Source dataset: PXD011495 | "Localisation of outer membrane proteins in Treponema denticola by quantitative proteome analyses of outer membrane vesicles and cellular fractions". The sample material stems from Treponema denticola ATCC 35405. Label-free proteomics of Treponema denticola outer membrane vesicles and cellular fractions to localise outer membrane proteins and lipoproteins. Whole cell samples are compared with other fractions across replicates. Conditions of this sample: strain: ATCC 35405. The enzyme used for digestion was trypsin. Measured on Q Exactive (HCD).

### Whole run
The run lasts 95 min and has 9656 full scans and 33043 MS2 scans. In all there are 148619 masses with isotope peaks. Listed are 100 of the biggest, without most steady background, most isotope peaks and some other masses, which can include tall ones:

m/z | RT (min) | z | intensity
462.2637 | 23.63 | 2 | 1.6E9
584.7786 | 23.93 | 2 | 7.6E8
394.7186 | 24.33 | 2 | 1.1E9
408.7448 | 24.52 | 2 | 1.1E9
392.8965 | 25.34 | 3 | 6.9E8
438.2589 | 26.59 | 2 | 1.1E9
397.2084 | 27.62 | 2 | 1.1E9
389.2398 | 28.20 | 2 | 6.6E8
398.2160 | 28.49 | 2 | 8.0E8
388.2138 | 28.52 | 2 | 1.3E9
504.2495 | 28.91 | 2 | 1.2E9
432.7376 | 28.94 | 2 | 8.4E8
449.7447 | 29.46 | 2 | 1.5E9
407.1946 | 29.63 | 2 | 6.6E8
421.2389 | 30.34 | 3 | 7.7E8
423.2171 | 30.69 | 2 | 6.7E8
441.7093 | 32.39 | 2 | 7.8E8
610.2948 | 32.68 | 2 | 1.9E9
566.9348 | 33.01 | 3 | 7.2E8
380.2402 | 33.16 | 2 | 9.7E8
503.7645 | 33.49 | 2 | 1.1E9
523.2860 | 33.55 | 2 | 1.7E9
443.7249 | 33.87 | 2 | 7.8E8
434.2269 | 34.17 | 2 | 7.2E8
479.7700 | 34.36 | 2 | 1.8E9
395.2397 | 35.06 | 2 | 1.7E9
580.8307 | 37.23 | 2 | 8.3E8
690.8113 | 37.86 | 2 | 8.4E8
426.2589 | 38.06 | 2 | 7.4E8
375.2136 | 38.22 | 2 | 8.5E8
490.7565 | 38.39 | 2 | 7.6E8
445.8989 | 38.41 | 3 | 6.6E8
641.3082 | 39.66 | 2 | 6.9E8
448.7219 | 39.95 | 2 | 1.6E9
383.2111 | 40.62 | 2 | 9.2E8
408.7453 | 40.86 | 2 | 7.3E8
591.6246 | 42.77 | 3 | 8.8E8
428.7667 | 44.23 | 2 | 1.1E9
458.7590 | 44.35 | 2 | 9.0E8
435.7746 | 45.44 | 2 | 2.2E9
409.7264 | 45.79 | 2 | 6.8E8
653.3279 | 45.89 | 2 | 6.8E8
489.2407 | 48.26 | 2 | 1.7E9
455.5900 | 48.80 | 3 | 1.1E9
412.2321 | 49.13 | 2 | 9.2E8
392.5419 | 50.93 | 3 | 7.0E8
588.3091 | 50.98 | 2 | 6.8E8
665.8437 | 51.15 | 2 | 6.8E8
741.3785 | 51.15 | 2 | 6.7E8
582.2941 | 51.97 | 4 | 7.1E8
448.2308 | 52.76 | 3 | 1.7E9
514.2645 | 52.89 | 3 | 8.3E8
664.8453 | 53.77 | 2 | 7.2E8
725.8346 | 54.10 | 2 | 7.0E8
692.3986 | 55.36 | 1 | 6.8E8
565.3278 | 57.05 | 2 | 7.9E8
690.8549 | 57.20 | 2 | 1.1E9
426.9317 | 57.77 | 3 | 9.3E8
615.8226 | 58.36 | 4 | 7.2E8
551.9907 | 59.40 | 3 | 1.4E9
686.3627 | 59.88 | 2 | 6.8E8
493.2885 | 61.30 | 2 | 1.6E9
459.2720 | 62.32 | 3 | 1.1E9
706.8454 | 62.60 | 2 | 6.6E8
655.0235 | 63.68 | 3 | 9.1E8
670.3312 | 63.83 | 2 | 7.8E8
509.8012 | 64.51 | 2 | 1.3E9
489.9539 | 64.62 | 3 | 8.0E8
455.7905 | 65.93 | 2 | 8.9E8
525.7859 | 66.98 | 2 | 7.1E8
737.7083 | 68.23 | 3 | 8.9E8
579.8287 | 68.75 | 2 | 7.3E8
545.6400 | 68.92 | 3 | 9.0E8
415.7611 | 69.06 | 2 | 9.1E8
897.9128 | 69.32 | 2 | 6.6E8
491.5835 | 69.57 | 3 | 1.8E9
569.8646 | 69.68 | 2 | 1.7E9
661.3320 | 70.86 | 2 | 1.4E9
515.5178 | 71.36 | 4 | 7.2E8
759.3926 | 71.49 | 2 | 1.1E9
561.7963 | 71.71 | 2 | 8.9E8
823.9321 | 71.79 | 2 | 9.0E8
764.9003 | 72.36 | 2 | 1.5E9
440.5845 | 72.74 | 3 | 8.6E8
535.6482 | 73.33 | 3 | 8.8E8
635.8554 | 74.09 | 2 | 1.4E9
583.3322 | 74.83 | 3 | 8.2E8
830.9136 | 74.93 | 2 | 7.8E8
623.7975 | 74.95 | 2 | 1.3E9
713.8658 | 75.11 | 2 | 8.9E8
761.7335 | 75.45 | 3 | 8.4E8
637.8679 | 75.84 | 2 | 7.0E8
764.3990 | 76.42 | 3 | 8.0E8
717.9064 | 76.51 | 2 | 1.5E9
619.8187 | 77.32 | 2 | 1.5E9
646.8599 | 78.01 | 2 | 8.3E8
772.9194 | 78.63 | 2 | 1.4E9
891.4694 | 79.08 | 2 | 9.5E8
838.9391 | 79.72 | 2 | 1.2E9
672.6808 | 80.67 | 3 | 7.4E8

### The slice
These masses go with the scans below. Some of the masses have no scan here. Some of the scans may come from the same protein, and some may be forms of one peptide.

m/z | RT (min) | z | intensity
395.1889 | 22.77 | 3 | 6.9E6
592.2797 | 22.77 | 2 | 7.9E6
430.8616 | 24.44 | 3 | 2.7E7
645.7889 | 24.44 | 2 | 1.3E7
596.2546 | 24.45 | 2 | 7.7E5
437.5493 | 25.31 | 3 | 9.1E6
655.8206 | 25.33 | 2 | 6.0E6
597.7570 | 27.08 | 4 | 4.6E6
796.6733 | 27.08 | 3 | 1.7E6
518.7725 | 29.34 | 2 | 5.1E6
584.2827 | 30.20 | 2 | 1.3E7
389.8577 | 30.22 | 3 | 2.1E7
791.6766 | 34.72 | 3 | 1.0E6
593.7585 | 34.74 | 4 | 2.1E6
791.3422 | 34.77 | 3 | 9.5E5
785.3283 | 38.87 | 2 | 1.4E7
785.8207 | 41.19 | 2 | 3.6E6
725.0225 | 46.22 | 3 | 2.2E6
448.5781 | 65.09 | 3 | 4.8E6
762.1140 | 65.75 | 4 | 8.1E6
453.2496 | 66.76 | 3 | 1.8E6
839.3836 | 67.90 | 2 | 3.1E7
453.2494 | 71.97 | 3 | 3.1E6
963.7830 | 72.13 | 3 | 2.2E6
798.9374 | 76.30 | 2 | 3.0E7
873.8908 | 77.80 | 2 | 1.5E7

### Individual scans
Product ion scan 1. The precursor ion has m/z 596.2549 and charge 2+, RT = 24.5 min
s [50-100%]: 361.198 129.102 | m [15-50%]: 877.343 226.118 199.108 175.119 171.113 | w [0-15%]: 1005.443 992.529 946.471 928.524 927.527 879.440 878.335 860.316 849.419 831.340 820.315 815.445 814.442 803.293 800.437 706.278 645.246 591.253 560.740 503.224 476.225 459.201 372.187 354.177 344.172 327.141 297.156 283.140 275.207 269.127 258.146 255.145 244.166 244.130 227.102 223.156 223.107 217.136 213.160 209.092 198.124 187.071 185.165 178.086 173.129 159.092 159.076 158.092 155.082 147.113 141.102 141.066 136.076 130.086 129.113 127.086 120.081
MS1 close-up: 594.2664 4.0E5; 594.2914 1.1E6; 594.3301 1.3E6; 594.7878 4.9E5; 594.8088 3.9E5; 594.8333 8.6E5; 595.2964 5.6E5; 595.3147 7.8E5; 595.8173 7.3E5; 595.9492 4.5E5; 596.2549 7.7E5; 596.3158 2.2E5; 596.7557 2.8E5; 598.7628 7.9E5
What each peak is: y1 +R = 175.119; y2 +W = 361.198; y3 +D = 476.225; y4 +D = 591.253; y5 +D = 706.278; y6 +N = 820.315; y7 +G = 877.343; y8 +K = 1005.443; y8 2+ = 503.224; y9 2+ +D = 560.740; b2 +AD = 187.071; b4 +KG = 372.187; y1-NH3 = 158.092; y2-NH3 = 344.172; y3-NH3 = 459.201; y6-NH3 = 803.293; y7-NH3 = 860.316; b3-H2O = 297.156; b4-H2O = 354.177; a2 = 159.076; DK internal = 244.130; imm. R = 129.113; imm. W = 159.092
Peptide call: ADKGNDDDWR
P(correct): 99%

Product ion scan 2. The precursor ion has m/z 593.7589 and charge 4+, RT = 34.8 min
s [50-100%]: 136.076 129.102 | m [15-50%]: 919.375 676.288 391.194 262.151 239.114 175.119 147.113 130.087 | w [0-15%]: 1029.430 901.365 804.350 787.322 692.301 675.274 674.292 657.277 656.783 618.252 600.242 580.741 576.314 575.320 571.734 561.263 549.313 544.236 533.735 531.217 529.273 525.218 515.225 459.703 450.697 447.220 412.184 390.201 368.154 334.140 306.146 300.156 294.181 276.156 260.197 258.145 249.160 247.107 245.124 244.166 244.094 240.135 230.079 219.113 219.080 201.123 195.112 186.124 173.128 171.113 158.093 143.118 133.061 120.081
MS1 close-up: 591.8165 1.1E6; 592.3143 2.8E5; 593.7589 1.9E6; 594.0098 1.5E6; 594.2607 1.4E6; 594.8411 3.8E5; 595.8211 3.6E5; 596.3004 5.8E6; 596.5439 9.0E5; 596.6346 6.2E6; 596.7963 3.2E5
What each peak is: y1 +K = 147.113; y2 +E = 276.156; y3 +N = 390.201; y4 +G = 447.220; y5 +N = 561.263; y6 +D = 676.288; y7 +Q = 804.350; y8 +D = 919.375; b2 +HT = 239.114; b3 +E = 368.154; b4 +Y = 531.217; b5 +S = 618.252; b6 +G = 675.274; b8 2+ +KD = 459.703; b9 2+ +M = 525.218; y1-H2O = 129.102; y1-NH3 = 130.087; y2-H2O = 258.145; y5-NH3 = 544.236; y7-NH3 = 787.322; b5-H2O = 600.242; b8-NH3 = 901.365; b8-H2O 2+ = 450.697; b10-NH3 2+ = 580.741; GK internal = 186.124; DN internal = 230.079; DQ internal = 244.094; imm. Y = 136.076
Peptide call: HTEYSGKDMQYIDQDNGNEK
P(correct): 99%

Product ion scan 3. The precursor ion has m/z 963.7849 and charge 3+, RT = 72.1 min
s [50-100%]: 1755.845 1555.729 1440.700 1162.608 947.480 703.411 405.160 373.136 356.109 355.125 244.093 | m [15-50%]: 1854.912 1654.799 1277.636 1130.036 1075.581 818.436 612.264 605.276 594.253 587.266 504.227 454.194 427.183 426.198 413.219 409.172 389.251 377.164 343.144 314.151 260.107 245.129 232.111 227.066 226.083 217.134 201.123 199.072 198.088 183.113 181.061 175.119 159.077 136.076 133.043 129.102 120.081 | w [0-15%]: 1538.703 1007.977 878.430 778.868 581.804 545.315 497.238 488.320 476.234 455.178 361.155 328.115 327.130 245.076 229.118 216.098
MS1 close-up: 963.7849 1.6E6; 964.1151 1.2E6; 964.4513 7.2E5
What each peak is: y1 +R = 175.119; y3 +TL = 389.251; y4 +V = 488.320; y6 +NT = 703.411; y7 +D = 818.436; y8 +E = 947.480; y9 +K = 1075.581; y10 +S = 1162.608; y10 2+ = 581.804; y11 +D = 1277.636; y12 +Y = 1440.700; y13 +D = 1555.729; y14 +V = 1654.799; y15 +T = 1755.845; y15 2+ = 878.430; y16 +V = 1854.912; y17 2+ +C[+57.0215] = 1007.977; y19 2+ +PF = 1130.036; b2 +QD = 244.093; b3 +E = 373.136; y13-NH3 = 1538.703; b2-H2O = 226.083; b2-NH3 = 227.066; b3-H2O = 355.125; b3-NH3 = 356.109; b4-H2O = 454.194; b4-NH3 = 455.178; b6-H2O = 612.264; a2 = 216.098; GT internal = 159.077; VT-H2O internal = 183.113; VT internal = 201.123; PF-CO internal = 217.134; EV internal = 229.118; C[+57.0215]V-CO internal = 232.111; DE internal = 245.076; PF internal = 245.129; C[+57.0215]V internal = 260.107; C[+57.0215]VT-H2O internal = 343.144; C[+57.0215]VT internal = 361.155; PFC[+57.0215] internal = 405.160; PFC[+57.0215]V internal = 504.227; PFC[+57.0215]VT internal = 605.276; imm. F = 120.081; imm. C(cam) = 133.043; imm. Y = 136.076
Peptide call: QDEVGTPFC[+57.0215]VTVDYDSKEDNTVTLR at M+1
P(correct): 99%

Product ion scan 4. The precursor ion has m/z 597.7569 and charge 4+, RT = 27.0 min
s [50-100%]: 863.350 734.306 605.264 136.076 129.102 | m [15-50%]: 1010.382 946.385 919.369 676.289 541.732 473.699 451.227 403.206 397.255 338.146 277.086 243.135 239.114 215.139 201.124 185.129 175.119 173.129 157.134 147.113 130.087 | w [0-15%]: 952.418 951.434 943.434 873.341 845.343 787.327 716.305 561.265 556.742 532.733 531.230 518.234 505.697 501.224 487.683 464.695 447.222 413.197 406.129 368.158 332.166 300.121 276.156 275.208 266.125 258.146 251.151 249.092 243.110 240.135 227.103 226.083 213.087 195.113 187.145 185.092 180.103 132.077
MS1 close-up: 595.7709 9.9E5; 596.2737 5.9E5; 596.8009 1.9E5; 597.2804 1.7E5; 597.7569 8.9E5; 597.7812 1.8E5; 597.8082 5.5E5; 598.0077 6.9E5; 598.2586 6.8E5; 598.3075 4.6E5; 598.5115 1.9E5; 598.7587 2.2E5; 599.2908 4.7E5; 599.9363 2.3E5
Compared with scan 2, this peptide measures about 15.99 Da heavier. Recurring here: scan 2's b2, b3, y1, y2, y4, y5, y6 and y8.
What each peak is: y1 +K = 147.113; y2 +E = 276.156; y4 +GN = 447.222; y5 +N = 561.265; y6 +D = 676.289; y8 +DQ = 919.369; b2 +HT = 239.114; b3 +E = 368.158; b6 2+ +YSG = 338.146; y1-H2O = 129.102; y1-NH3 = 130.087; y2-H2O = 258.146; y7-NH3 = 787.327; imm. Y = 136.076
Peptide call: HTEYSGKDM[+15.9949]QYIDQDNGNEK
P(correct): 99%

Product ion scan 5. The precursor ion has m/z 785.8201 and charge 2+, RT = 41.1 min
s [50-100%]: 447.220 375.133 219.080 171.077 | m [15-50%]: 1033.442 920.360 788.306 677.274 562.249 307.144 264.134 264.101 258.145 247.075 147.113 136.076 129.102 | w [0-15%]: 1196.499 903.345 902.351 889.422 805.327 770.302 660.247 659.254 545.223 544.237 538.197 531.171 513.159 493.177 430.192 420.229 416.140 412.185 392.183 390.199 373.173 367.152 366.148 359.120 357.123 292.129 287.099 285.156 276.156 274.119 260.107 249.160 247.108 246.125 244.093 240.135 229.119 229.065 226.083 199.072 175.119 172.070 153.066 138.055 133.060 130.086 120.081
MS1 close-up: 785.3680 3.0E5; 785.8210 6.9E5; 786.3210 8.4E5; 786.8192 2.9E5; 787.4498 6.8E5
Against scan 2, the neutral mass is about 801.38 Da lighter. The peaks in common include scan 2's y1, y2, y3 and y4.
What each peak is: y1 +K = 147.113; y2 +E = 276.156; y3 +N = 390.199; y4 +G = 447.220; y5 +N[+0.9840] = 562.249; y6 +D = 677.274; y7 +Q = 805.327; y8 +D = 920.360; y9 +I = 1033.442; y10 +Y = 1196.499; b2 +DM = 247.075; b3 +Q = 375.133; b4 +Y = 538.197; y1-H2O = 129.102; y1-NH3 = 130.086; y2-H2O = 258.145; y3-NH3 = 373.173; y4-NH3 = 430.192; y5-H2O = 544.237; y5-NH3 = 545.223; y6-NH3 = 660.247; y7-NH3 = 788.306; y8-H2O = 902.351; b2-H2O = 229.065; b3-H2O = 357.123; a2 = 219.080; GN internal = 172.070; ID internal = 229.119; DQ internal = 244.093; MQ internal = 260.107; QY-CO internal = 264.134; N[+0.9840]GN internal = 287.099; QY internal = 292.129; DQD internal = 359.120; YID internal = 392.183; QDN[+0.9840]G internal = 416.140; imm. Y = 136.076
Peptide call: DMQYIDQDN[+0.9840]GNEK
P(correct): 99%

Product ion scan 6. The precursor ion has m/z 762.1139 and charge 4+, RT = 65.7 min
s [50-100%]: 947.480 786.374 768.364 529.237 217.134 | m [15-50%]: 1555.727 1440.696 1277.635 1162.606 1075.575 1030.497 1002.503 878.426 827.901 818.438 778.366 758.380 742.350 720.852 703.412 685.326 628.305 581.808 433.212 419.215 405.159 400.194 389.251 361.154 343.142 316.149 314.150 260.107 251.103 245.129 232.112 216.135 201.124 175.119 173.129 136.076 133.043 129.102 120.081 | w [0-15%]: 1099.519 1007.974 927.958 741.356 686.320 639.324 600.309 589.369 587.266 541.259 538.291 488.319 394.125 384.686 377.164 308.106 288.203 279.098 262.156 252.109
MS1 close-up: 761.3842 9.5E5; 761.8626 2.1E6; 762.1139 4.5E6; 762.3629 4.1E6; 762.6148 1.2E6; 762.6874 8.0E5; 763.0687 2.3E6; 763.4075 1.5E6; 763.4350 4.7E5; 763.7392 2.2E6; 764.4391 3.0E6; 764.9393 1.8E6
What each peak is: y1 +R = 175.119; y2 +L = 288.203; y3 +T = 389.251; y4 +V = 488.319; y5 +T = 589.369; y6 +N = 703.412; y7 +D = 818.438; y8 +E = 947.480; y9 +K = 1075.575; y9 2+ = 538.291; y10 +S = 1162.606; y10 2+ = 581.808; y11 +D = 1277.635; y11 2+ = 639.324; y12 +Y = 1440.696; y12 2+ = 720.852; y13 +D = 1555.727; y13 2+ = 778.366; y14 2+ +V = 827.901; y15 2+ +T = 878.426; y16 2+ +V = 927.958; y17 2+ +C[+57.0215] = 1007.974; b3 +RQD = 400.194; b4 +E = 529.237; b5 +V = 628.305; b6 +G = 685.326; b7 +T = 786.374; b9 +PF = 1030.497; b7-H2O = 768.364; b7-H2O 2+ = 384.686; b8-H2O 2+ = 433.212; a5 = 600.309; a7 = 758.380; a9 = 1002.503; VT-CO internal = 173.129; VT internal = 201.124; SK internal = 216.135; PF-CO internal = 217.134; C[+57.0215]V-CO internal = 232.112; PF internal = 245.129; DY-CO internal = 251.103; C[+57.0215]V internal = 260.107; DY internal = 279.098; FC[+57.0215] internal = 308.106; TVD internal = 316.149; C[+57.0215]VT-H2O internal = 343.142; C[+57.0215]VT internal = 361.154; DYD internal = 394.125; PFC[+57.0215] internal = 405.159; imm. F = 120.081; imm. C(cam) = 133.043; imm. Y = 136.076
Peptide call: RQDEVGTPFC[+57.0215]VTVDYDSKEDNTVTLR at M+1
P(correct): 99%

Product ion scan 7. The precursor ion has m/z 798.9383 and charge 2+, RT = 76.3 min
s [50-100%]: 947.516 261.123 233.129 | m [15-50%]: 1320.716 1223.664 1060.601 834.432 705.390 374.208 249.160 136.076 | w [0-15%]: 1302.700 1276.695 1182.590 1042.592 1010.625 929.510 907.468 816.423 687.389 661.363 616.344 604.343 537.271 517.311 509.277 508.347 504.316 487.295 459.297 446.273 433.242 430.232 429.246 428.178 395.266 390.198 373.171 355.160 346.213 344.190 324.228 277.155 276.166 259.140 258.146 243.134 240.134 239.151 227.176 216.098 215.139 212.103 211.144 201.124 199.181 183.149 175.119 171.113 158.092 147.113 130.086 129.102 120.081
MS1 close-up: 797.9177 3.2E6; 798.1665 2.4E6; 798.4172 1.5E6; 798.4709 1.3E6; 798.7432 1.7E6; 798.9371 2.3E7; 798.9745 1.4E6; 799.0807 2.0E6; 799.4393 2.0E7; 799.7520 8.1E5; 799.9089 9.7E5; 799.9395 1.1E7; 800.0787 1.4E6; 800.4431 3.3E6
What each peak is: y1 +R = 175.119; y2 +T = 276.166; y4 +GL = 446.273; y5 +A = 517.311; y6 +S = 604.343; y7 +T = 705.390; y8 +E = 834.432; y9 +I = 947.516; y10 +I = 1060.601; y11 +Y = 1223.664; y12 +P = 1320.716; b2 +YI = 277.155; b3 +P = 374.208; b4 +Y = 537.271; y1-NH3 = 158.092; y4-NH3 = 429.246; y7-H2O 2+ = 344.190; y8-H2O = 816.423; y9-H2O = 929.510; y10-H2O = 1042.592; y12-H2O = 1302.700; a2 = 249.160; a3 = 346.213; a4 = 509.277; GL internal = 171.113; IP-CO internal = 183.149; II-CO internal = 199.181; IP internal = 211.144; LT internal = 215.139; SAG internal = 216.098; II internal = 227.176; PY-CO internal = 233.129; IE internal = 243.134; PY internal = 261.123; IPYI internal = 487.295; imm. Y = 136.076
Peptide call: YIPYIIETSAGLTR
P(correct): 99%

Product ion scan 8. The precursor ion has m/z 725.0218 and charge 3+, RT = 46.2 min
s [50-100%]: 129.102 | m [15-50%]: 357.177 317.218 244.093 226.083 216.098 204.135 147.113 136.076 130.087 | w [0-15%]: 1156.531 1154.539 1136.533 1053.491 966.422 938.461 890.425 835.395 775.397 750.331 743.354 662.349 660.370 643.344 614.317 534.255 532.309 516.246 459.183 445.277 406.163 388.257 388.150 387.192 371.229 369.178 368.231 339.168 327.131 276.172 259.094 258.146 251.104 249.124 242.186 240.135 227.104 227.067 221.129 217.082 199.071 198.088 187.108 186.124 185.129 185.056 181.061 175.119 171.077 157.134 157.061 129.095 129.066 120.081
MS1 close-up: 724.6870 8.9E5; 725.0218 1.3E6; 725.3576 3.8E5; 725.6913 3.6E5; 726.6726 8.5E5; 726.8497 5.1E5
What each peak is: y1 +K = 147.113; y2 +G = 204.135; y3 +I = 317.218; y4 +A = 388.257; y5 +G = 445.277; y6 +S = 532.309; y7 +Q = 660.370; y8 +D = 775.397; y9 +Y = 938.461; y10 +D = 1053.491; y11 +T = 1154.539; b2 +NE = 244.093; b3 +L = 357.177; b5 +KE = 614.317; b6 +E = 743.354; b7 +F = 890.425; y1-H2O = 129.102; y1-NH3 = 130.087; y2-H2O = 186.124; y2-NH3 = 187.108; y4-NH3 = 371.229; y6-NH3 2+ = 258.146; y7-NH3 = 643.344; y11-H2O = 1136.533; y15-H2O 2+ = 835.395; b2-H2O = 226.083; b2-NH3 = 227.067; b3-H2O = 339.168; a2 = 216.098; GA internal = 129.066; AI-CO internal = 157.134; AI internal = 185.129; TD-H2O internal = 199.071; TD internal = 217.082; LK internal = 242.186; EE internal = 259.094; FK internal = 276.172; EEF-H2O internal = 388.150; EEF internal = 406.163; KEEF internal = 534.255; imm. F = 120.081; imm. Y = 136.076
Peptide call: NELKEEFKTDYDQSGAIGK at M+1
P(correct): 99%

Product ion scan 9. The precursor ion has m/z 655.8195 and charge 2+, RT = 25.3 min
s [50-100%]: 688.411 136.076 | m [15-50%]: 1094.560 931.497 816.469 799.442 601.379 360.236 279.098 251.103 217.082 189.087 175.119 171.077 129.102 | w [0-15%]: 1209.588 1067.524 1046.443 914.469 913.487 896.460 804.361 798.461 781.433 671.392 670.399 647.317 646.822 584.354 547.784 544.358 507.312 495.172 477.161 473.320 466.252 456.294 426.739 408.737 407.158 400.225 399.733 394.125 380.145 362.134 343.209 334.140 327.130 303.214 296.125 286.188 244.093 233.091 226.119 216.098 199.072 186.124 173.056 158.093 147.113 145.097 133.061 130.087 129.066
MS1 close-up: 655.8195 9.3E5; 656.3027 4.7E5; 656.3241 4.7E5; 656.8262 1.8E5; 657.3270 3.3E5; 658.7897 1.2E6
What each peak is: y1 +R = 175.119; y2 +K = 303.214; y3 +G = 360.236; y4 +I = 473.320; y5 +A = 544.358; y6 +G = 601.379; y7 +S = 688.411; y8 +Q = 816.469; y8 2+ = 408.737; y9 +D = 931.497; y9 2+ = 466.252; y10 +Y = 1094.560; y10 2+ = 547.784; y11 +D = 1209.588; b2 +TD = 217.082; b3 +Y = 380.145; b4 +D = 495.172; y1-NH3 = 158.093; y2-NH3 = 286.188; y3-NH3 = 343.209; y4-NH3 = 456.294; y6-NH3 = 584.354; y7-H2O = 670.399; y8-H2O = 798.461; y8-NH3 = 799.442; y8-H2O 2+ = 399.733; y8-NH3 2+ = 400.225; y9-H2O = 913.487; y9-NH3 = 914.469; b2-H2O = 199.072; b3-H2O = 362.134; b4-H2O = 477.161; a2 = 189.087; precursor-H2O 2+ = 646.822; GA internal = 129.066; GK internal = 186.124; QS internal = 216.098; DQ internal = 244.093; DY-CO internal = 251.103; DY internal = 279.098; DYD internal = 394.125; YDQ internal = 407.158; imm. Y = 136.076
Peptide call: TDYDQSGAIGKR
P(correct): 99%

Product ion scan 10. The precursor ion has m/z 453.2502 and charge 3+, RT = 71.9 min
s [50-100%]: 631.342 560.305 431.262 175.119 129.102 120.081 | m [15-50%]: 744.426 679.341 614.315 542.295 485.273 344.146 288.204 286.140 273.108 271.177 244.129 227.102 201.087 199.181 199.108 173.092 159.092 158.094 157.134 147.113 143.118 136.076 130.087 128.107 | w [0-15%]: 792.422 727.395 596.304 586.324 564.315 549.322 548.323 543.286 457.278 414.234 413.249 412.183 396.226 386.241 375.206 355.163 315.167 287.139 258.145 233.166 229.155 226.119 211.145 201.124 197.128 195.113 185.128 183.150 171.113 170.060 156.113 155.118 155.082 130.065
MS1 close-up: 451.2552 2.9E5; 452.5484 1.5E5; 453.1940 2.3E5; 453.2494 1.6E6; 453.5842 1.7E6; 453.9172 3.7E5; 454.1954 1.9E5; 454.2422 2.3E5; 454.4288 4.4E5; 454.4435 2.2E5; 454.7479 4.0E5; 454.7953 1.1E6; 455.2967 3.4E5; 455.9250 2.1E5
What each peak is: y1 +R = 175.119; y2 +I = 288.204; y3 +E[+14.0157] = 431.262; y4 +E = 560.305; y5 +A = 631.342; y6 +L = 744.426; b2 +KD = 244.129; b4 +GL = 414.234; b5 +A = 485.273; b6 +E = 614.315; b7 +L = 727.395; y1-NH3 = 158.094; y2-NH3 = 271.177; y3-H2O = 413.249; y4-H2O = 542.295; b2-H2O = 226.119; b2-NH3 = 227.102; b4-H2O = 396.226; b4-NH3 2+ = 199.108; b6-H2O = 596.304; a4 = 386.241; a5 = 457.278; a6 = 586.324; GL-CO internal = 143.118; LA-CO internal = 157.134; GL internal = 171.113; AE-CO internal = 173.092; LA internal = 185.128; AE internal = 201.087; EE[+14.0157] internal = 273.108; DGL internal = 286.140; AEE[+14.0157] internal = 344.146
Peptide call: KDGLAELAEE[+14.0157]IR
P(correct): 90%

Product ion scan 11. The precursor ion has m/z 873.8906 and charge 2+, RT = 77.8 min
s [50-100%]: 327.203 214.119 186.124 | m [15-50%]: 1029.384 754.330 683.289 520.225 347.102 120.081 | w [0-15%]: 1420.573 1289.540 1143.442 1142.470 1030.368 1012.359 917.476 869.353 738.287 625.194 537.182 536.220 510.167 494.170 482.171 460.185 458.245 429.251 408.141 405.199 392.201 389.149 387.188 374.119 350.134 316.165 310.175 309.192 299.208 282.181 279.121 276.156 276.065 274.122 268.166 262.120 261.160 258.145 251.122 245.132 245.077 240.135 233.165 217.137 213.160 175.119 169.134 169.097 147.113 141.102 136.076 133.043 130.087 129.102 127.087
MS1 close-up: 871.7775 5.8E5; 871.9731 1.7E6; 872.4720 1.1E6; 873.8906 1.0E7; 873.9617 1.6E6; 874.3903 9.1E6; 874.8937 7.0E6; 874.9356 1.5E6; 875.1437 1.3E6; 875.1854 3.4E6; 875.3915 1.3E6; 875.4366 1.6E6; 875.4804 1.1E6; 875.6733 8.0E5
What each peak is: y1 +K = 147.113; y2 +E = 276.156; y3 +E = 405.199; y4 +D = 520.225; y5 +Y = 683.289; y6 +A = 754.330; y7 +D = 869.353; y8 +C[+57.0215] = 1029.384; y9 +I = 1142.470; y10 +F = 1289.540; y11 +M = 1420.573; b2 +NV = 214.119; b3 +L = 327.203; b4 +M = 458.245; y1-H2O = 129.102; y1-NH3 = 130.087; y2-H2O = 258.145; y3-H2O = 387.188; y8-NH3 = 1012.359; b3-H2O = 309.192; b3-NH3 = 310.175; a2 = 186.124; a3 = 299.208; VL internal = 213.160; LM-CO internal = 217.137; FI-CO internal = 233.165; DE internal = 245.077; LM internal = 245.132; FI internal = 261.160; IC[+57.0215] internal = 274.122; C[+57.0215]D internal = 276.065; C[+57.0215]DA internal = 347.102; DAY internal = 350.134; DEE internal = 374.119; IC[+57.0215]D internal = 389.149; LMF internal = 392.201; YDE internal = 408.141; IC[+57.0215]DA internal = 460.185; C[+57.0215]DAY internal = 510.167; FIC[+57.0215]D internal = 536.220; YDEE internal = 537.182; imm. F = 120.081; imm. C(cam) = 133.043; imm. Y = 136.076
Peptide call: NVLMFIC[+57.0215]DAYDEEK
P(correct): 99%

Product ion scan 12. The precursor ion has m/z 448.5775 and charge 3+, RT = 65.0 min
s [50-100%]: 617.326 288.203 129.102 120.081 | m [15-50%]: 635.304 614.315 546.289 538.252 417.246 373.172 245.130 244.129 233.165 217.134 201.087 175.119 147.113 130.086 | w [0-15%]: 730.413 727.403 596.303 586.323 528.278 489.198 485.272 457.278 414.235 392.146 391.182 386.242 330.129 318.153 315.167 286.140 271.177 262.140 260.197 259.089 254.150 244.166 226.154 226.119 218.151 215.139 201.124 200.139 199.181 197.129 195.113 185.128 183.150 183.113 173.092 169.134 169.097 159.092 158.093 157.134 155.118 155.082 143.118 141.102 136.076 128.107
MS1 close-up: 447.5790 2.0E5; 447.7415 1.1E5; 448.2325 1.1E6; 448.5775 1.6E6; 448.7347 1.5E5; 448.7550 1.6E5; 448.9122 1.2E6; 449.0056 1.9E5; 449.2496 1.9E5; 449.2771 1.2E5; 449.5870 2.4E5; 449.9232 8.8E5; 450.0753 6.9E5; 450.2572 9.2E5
Relative to scan 10, the neutral mass is about 14.02 Da lighter. Shared peaks include that scan's b2, b4, b5, b6, b7, y1 and y2. Shifted by that mass: that scan's y3 to 417.246, y4 to 546.289, y5 to 617.326, y6 to 730.413.
What each peak is: y1 +R = 175.119; y2 +I = 288.203; y3 +E = 417.246; y4 +E = 546.289; y5 +A = 617.326; y6 +L = 730.413; b2 +KD = 244.129; b4 +GL = 414.235; b5 +A = 485.272; b6 +E = 614.315; b7 +L = 727.403; y1-NH3 = 158.093; y2-NH3 = 271.177; y4-H2O = 528.278; b2-H2O = 226.119; b6-H2O = 596.303; a4 = 386.242; a5 = 457.278; a6 = 586.323; DGL internal = 286.140; AEE internal = 330.129
Peptide call: KDGLAELAEEIR
P(correct): 99%

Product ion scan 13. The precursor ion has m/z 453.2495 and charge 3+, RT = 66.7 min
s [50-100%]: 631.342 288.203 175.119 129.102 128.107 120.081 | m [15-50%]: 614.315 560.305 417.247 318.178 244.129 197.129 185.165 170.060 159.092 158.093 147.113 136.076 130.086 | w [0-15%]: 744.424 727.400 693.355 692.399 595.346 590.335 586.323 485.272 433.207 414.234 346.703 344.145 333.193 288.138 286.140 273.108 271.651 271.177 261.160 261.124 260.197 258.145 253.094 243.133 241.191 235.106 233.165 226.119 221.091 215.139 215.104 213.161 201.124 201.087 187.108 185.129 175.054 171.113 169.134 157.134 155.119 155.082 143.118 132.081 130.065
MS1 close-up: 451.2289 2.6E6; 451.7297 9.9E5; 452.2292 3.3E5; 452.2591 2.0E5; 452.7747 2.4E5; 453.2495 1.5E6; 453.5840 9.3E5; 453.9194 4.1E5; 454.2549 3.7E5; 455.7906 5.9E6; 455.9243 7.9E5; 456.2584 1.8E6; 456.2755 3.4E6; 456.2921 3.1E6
Same precursor as scan 10, but 5 min earlier. A modification may sit on another residue here, which would move the fragments between the two sites. Recurring here: scan 10's b5, b6, b7, y1, y2, y4, y5 and y6.
What each peak is: y1 +R = 175.119; y2 +I = 288.203; y3 +E = 417.247; y4 +E[+14.0157] = 560.305; y5 +A = 631.342; y6 +L = 744.424; b2 +KD = 244.129; b4 +GL = 414.234; b5 +A = 485.272; b6 +E = 614.315; b7 +L = 727.400; y1-NH3 = 158.093; y2-NH3 = 271.177; y4-H2O 2+ = 271.651; b2-H2O = 226.119; a6 = 586.323; DGL internal = 286.140; AE[+14.0157]E internal = 344.145
Peptide call: KDGLAELAE[+14.0157]EIR
P(correct): 85%

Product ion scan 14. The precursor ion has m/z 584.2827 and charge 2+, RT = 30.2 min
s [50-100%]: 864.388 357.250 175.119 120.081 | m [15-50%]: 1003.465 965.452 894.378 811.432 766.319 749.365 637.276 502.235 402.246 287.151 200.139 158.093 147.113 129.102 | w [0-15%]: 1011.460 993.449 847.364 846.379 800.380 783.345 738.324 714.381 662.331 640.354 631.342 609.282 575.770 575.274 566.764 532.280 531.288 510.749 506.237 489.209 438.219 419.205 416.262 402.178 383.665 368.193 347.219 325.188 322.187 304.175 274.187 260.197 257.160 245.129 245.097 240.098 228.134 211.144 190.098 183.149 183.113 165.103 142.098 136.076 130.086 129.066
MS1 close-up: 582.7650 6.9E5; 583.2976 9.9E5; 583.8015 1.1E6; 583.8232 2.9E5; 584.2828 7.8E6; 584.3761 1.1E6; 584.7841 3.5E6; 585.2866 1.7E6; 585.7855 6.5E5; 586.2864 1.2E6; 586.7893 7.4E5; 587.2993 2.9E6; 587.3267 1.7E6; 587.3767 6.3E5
What each peak is: y1 +R = 175.119; y2 +V = 274.187; y3 +Q = 402.246; y4 +E = 531.288; y5 +M = 662.331; y6 +S = 749.365; y7 +D = 864.388; y8 2+ +R = 510.749; b2 +FR = 304.175; b3 +D = 419.205; b4 +S = 506.237; b5 +M = 637.276; b6 +E = 766.319; b6 2+ = 383.665; b7 +Q = 894.378; b8 +V = 993.449; y1-NH3 = 158.093; y2-NH3 = 257.160; y7-H2O = 846.379; y7-NH3 = 847.364; y8-NH3 = 1003.465; y8-NH3 2+ = 502.235; b2-NH3 = 287.151; b3-NH3 = 402.178; b4-NH3 = 489.209; a5 = 609.282; a6 = 738.324; a8 = 965.452; precursor-H2O 2+ = 575.274; precursor-NH3 2+ = 575.770; QV-CO internal = 200.139; QV internal = 228.134; imm. F = 120.081
Peptide call: FRDSMEQVR
P(correct): 99%

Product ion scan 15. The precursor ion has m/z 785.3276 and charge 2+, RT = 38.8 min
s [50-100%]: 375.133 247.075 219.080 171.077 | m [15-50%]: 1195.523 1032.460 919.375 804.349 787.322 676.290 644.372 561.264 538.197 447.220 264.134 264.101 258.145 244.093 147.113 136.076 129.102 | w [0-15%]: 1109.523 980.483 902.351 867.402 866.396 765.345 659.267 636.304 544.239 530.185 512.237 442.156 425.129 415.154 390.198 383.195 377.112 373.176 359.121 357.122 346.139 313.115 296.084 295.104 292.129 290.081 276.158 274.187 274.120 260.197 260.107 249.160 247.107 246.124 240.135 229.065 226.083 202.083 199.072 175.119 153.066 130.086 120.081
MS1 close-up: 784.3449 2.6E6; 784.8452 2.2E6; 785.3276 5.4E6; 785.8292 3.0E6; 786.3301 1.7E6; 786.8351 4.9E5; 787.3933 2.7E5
Against scan 5, this peptide measures about 0.99 Da lighter. Shared peaks include that scan's b2, b3, b4, y1, y2, y3 and y4. Moved by the same mass: that scan's y5 to 561.264, y6 to 676.290, y7 to 804.349, y8 to 919.375, y9 to 1032.460.
What each peak is: y1 +K = 147.113; y2 +E = 276.158; y3 +N = 390.198; y4 +G = 447.220; y5 +N = 561.264; y6 +D = 676.290; y7 +Q = 804.349; y8 +D = 919.375; y9 +I = 1032.460; y10 +Y = 1195.523; b2 +DM = 247.075; b3 +Q = 375.133; b4 +Y = 538.197; y1-H2O = 129.102; y1-NH3 = 130.086; y2-H2O = 258.145; y3-NH3 = 373.176; y5-NH3 = 544.239; y6-NH3 = 659.267; y7-NH3 = 787.322; y8-NH3 = 902.351; b2-H2O = 229.065; b3-H2O = 357.122; a2 = 219.080; DQ internal = 244.093; MQ internal = 260.107; QY-CO internal = 264.134; QY internal = 292.129; DQD internal = 359.121; imm. Y = 136.076
Peptide call: DMQYIDQDNGNEK
P(correct): 99%

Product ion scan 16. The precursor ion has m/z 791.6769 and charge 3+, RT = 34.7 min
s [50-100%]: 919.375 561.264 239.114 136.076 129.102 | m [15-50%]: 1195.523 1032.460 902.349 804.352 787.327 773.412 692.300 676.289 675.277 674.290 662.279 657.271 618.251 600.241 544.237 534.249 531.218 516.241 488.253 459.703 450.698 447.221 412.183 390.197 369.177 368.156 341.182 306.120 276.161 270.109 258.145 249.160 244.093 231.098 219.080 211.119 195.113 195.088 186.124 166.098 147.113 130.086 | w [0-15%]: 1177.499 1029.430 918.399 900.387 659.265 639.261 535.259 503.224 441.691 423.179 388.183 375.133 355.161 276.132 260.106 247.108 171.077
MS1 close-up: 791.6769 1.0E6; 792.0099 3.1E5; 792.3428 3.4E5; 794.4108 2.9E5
What each peak is: y1 +K = 147.113; y2 +E = 276.161; y3 +N = 390.197; y4 +G = 447.221; y5 +N = 561.264; y6 +D = 676.289; y7 +Q = 804.352; y8 +D = 919.375; y9 +I = 1032.460; y10 +Y = 1195.523; b2 +HT = 239.114; b3 +E = 368.156; b4 +Y = 531.218; b5 +S = 618.251; b6 +G = 675.277; b8 +KD = 918.399; b8 2+ = 459.703; b10 +MQ = 1177.499; y1-H2O = 129.102; y1-NH3 = 130.086; y2-H2O = 258.145; y5-NH3 = 544.237; y6-NH3 = 659.265; y7-NH3 = 787.327; y8-NH3 = 902.349; b5-H2O = 600.241; b6-H2O = 657.271; b8-H2O = 900.387; b8-H2O 2+ = 450.698; b11-NH3 2+ = 662.279; a2 = 211.119; a4 = 503.224; GK internal = 186.124; TE internal = 231.098; DQ internal = 244.093; MQ internal = 260.106; DMQ internal = 375.133; SGKD internal = 388.183; imm. Y = 136.076
Peptide call: HTEYSGKDMQYIDQDNGNEK at M+1
P(correct): 99%

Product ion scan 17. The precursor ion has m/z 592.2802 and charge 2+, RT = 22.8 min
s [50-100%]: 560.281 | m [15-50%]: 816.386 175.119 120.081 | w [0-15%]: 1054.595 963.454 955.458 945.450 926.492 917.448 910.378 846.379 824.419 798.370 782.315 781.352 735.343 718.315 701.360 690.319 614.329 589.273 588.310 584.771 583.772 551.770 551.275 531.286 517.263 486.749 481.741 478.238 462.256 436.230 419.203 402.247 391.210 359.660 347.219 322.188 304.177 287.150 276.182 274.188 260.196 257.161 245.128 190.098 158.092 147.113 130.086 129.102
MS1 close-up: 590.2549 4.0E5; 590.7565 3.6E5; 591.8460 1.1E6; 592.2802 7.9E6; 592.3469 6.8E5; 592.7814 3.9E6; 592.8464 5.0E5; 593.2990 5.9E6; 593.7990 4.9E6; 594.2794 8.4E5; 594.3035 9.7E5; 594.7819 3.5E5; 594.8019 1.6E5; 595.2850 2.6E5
Against scan 14, the neutral mass is about 16.00 Da heavier. Shared peaks include scan 14's b2, b3, y1, y2, y3 and y4. Shifted by that mass: that scan's b6 to 782.315, b7 to 910.378.
What each peak is: y1 +R = 175.119; y2 +V = 274.188; y3 +Q = 402.247; y4 +E = 531.286; b2 +FR = 304.177; b3 +D = 419.203; b6 +SM[+15.9949]E = 782.315; b7 +Q = 910.378; y1-NH3 = 158.092; y2-NH3 = 257.161; y5-CH4SO = 614.329; y6-CH4SO = 701.360; y7-CH4SO = 816.386; b2-NH3 = 287.150; b5-CH4SO = 589.273; b6-CH4SO = 718.315; b7-CH4SO = 846.379; b8-CH4SO = 945.450; a2 = 276.182; a3 = 391.210; precursor-CH4SO 2+ = 560.281; precursor-NH3 2+ = 583.772; imm. F = 120.081
Peptide call: FRDSM[+15.9949]EQVR
P(correct): 99%

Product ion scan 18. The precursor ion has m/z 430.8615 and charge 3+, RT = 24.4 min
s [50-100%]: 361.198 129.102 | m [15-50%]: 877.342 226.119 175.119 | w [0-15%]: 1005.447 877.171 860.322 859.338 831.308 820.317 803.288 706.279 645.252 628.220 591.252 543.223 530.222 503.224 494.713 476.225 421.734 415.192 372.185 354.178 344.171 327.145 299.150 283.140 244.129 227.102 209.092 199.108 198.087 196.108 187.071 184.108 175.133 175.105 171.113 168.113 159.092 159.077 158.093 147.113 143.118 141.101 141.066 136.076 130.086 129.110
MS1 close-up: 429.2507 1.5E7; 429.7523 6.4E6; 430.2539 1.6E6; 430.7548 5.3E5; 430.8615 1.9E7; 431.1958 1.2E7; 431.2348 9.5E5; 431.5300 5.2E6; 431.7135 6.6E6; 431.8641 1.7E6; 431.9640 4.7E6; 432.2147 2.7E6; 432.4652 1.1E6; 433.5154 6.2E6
Relative to scan 1, the neutral mass is about 99.07 Da heavier. The two peak together, so the shorter may have broken off the longer in the ion source. Recurring here: scan 1's y2, y3, y4, y5, y6, y7, y8 and y8 2+.
What each peak is: y1 +R = 175.119; y2 +W = 361.198; y3 +D = 476.225; y4 +D = 591.252; y5 +D = 706.279; y6 +N = 820.317; y7 +G = 877.342; y8 +K = 1005.447; y8 2+ = 503.224; b2 +VA = 171.113; y1-NH3 = 158.093; y2-NH3 = 344.171; y6-NH3 = 803.288; y7-H2O = 859.338; y7-NH3 = 860.322; y8-NH3 2+ = 494.713; b4-NH3 2+ = 199.108; a2 = 143.118; AD-CO internal = 159.077; AD internal = 187.071; DK internal = 244.129; ADKG internal = 372.185; DKGN internal = 415.192; imm. W = 159.092
Peptide call: VADKGNDDDWR
P(correct): 99%

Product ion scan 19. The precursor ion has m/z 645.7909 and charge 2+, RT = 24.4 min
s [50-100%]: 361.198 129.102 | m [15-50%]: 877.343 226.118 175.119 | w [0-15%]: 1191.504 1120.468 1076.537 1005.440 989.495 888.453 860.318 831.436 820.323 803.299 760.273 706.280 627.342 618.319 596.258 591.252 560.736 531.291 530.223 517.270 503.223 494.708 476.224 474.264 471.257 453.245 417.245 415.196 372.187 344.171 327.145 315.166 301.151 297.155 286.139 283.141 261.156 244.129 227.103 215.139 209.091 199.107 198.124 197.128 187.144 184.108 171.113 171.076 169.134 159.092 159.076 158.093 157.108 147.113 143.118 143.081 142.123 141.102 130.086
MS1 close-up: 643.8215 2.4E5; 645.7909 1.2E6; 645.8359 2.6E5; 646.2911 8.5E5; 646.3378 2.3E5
Same neutral mass as scan 18, at another charge and at about the same time. Shared peaks include scan 18's y2, y3, y4, y5, y6, y7, y8 and y8 2+.
What each peak is: y1 +R = 175.119; y2 +W = 361.198; y3 +D = 476.224; y4 +D = 591.252; y5 +D = 706.280; y6 +N = 820.323; y7 +G = 877.343; y8 +K = 1005.440; y8 2+ = 503.223; y9 +D = 1120.468; y9 2+ = 560.736; y10 +A = 1191.504; y10 2+ = 596.258; b2 +VA = 171.113; b3 +D = 286.139; b5 +KG = 471.257; y1-H2O = 157.108; y1-NH3 = 158.093; y2-NH3 = 344.171; y6-NH3 = 803.299; y7-NH3 = 860.318; y8-NH3 2+ = 494.708; b5-H2O = 453.245; a2 = 143.118; DK internal = 244.129; DKG internal = 301.151; ADK internal = 315.166; ADKG internal = 372.187; DKGN internal = 415.196; imm. W = 159.092
Peptide call: VADKGNDDDWR
P(correct): 99%

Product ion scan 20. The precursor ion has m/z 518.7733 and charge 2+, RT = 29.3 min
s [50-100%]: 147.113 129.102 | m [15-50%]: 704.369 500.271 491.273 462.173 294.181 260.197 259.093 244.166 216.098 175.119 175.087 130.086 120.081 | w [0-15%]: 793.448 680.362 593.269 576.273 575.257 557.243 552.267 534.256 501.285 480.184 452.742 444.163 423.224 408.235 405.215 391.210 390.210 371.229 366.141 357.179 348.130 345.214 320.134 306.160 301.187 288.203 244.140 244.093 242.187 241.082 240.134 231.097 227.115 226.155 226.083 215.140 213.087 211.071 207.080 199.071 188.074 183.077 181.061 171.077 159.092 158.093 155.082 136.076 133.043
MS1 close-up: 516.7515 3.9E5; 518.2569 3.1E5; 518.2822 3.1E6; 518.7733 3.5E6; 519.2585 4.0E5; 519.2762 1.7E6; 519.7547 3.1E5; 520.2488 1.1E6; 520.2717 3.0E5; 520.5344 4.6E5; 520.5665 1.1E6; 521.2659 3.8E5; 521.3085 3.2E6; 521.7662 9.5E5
What each peak is: y1 +K = 147.113; y2 +F = 294.181; y3 +E = 423.224; y4 +E = 552.267; y5 +K = 680.362; y6 +L = 793.448; b2 +NE = 244.093; b3 +L = 357.179; y1-H2O = 129.102; y1-NH3 = 130.086; y3-H2O = 405.215; y4-H2O = 534.256; y7-H2O 2+ = 452.742; b2-H2O = 226.083; a2 = 216.098; ELK internal = 371.229; ELKE internal = 500.271; imm. F = 120.081
Peptide call: NELKEEFK
P(correct): 90%

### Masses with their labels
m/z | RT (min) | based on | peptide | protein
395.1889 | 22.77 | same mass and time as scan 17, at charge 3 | FRDSM[+15.9949]EQVR | glyQS
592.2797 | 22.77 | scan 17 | FRDSM[+15.9949]EQVR | glyQS
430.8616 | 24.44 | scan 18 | VADKGNDDDWR | glyQS
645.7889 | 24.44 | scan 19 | VADKGNDDDWR | glyQS
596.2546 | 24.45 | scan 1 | ADKGNDDDWR | glyQS
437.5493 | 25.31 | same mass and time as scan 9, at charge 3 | TDYDQSGAIGKR | glyQS
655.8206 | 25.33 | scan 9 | TDYDQSGAIGKR | glyQS
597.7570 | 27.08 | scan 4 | HTEYSGKDM[+15.9949]QYIDQDNGNEK | glyQS
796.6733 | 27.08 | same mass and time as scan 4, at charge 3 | HTEYSGKDM[+15.9949]QYIDQDNGNEK | glyQS
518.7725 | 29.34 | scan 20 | NELKEEFK | glyQS
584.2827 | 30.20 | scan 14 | FRDSMEQVR | glyQS
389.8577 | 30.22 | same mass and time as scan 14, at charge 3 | FRDSMEQVR | glyQS
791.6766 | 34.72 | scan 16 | HTEYSGKDMQYIDQDNGNEK at M+1 | glyQS
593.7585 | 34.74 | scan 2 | HTEYSGKDMQYIDQDNGNEK | glyQS
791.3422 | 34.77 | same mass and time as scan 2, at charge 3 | HTEYSGKDMQYIDQDNGNEK | glyQS
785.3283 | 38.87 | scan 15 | DMQYIDQDNGNEK | glyQS
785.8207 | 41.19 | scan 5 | DMQYIDQDN[+0.9840]GNEK | glyQS
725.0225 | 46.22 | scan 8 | NELKEEFKTDYDQSGAIGK at M+1 | glyQS
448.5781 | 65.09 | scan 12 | KDGLAELAEEIR | glyQS
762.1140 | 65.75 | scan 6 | RQDEVGTPFC[+57.0215]VTVDYDSKEDNTVTLR at M+1 | glyQS
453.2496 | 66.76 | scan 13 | KDGLAELAE[+14.0157]EIR | glyQS
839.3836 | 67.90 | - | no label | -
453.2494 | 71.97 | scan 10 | KDGLAELAEE[+14.0157]IR | glyQS
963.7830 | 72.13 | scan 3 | QDEVGTPFC[+57.0215]VTVDYDSKEDNTVTLR at M+1 | glyQS
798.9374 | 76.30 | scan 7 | YIPYIIETSAGLTR | glyQS
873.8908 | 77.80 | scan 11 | NVLMFIC[+57.0215]DAYDEEK | glyQS

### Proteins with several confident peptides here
- Scans 1, 2, 3, 4, 5, 6, 7, 8, 9, 10, 11, 12, 13, 14, 15, 16, 17, 18, 19 and 20: 13 peptides of Glycine--tRNA ligase (glyQS, Q73RR5). These scans cover residues 282-340, 362-393 and 396-430 of its 451 residues.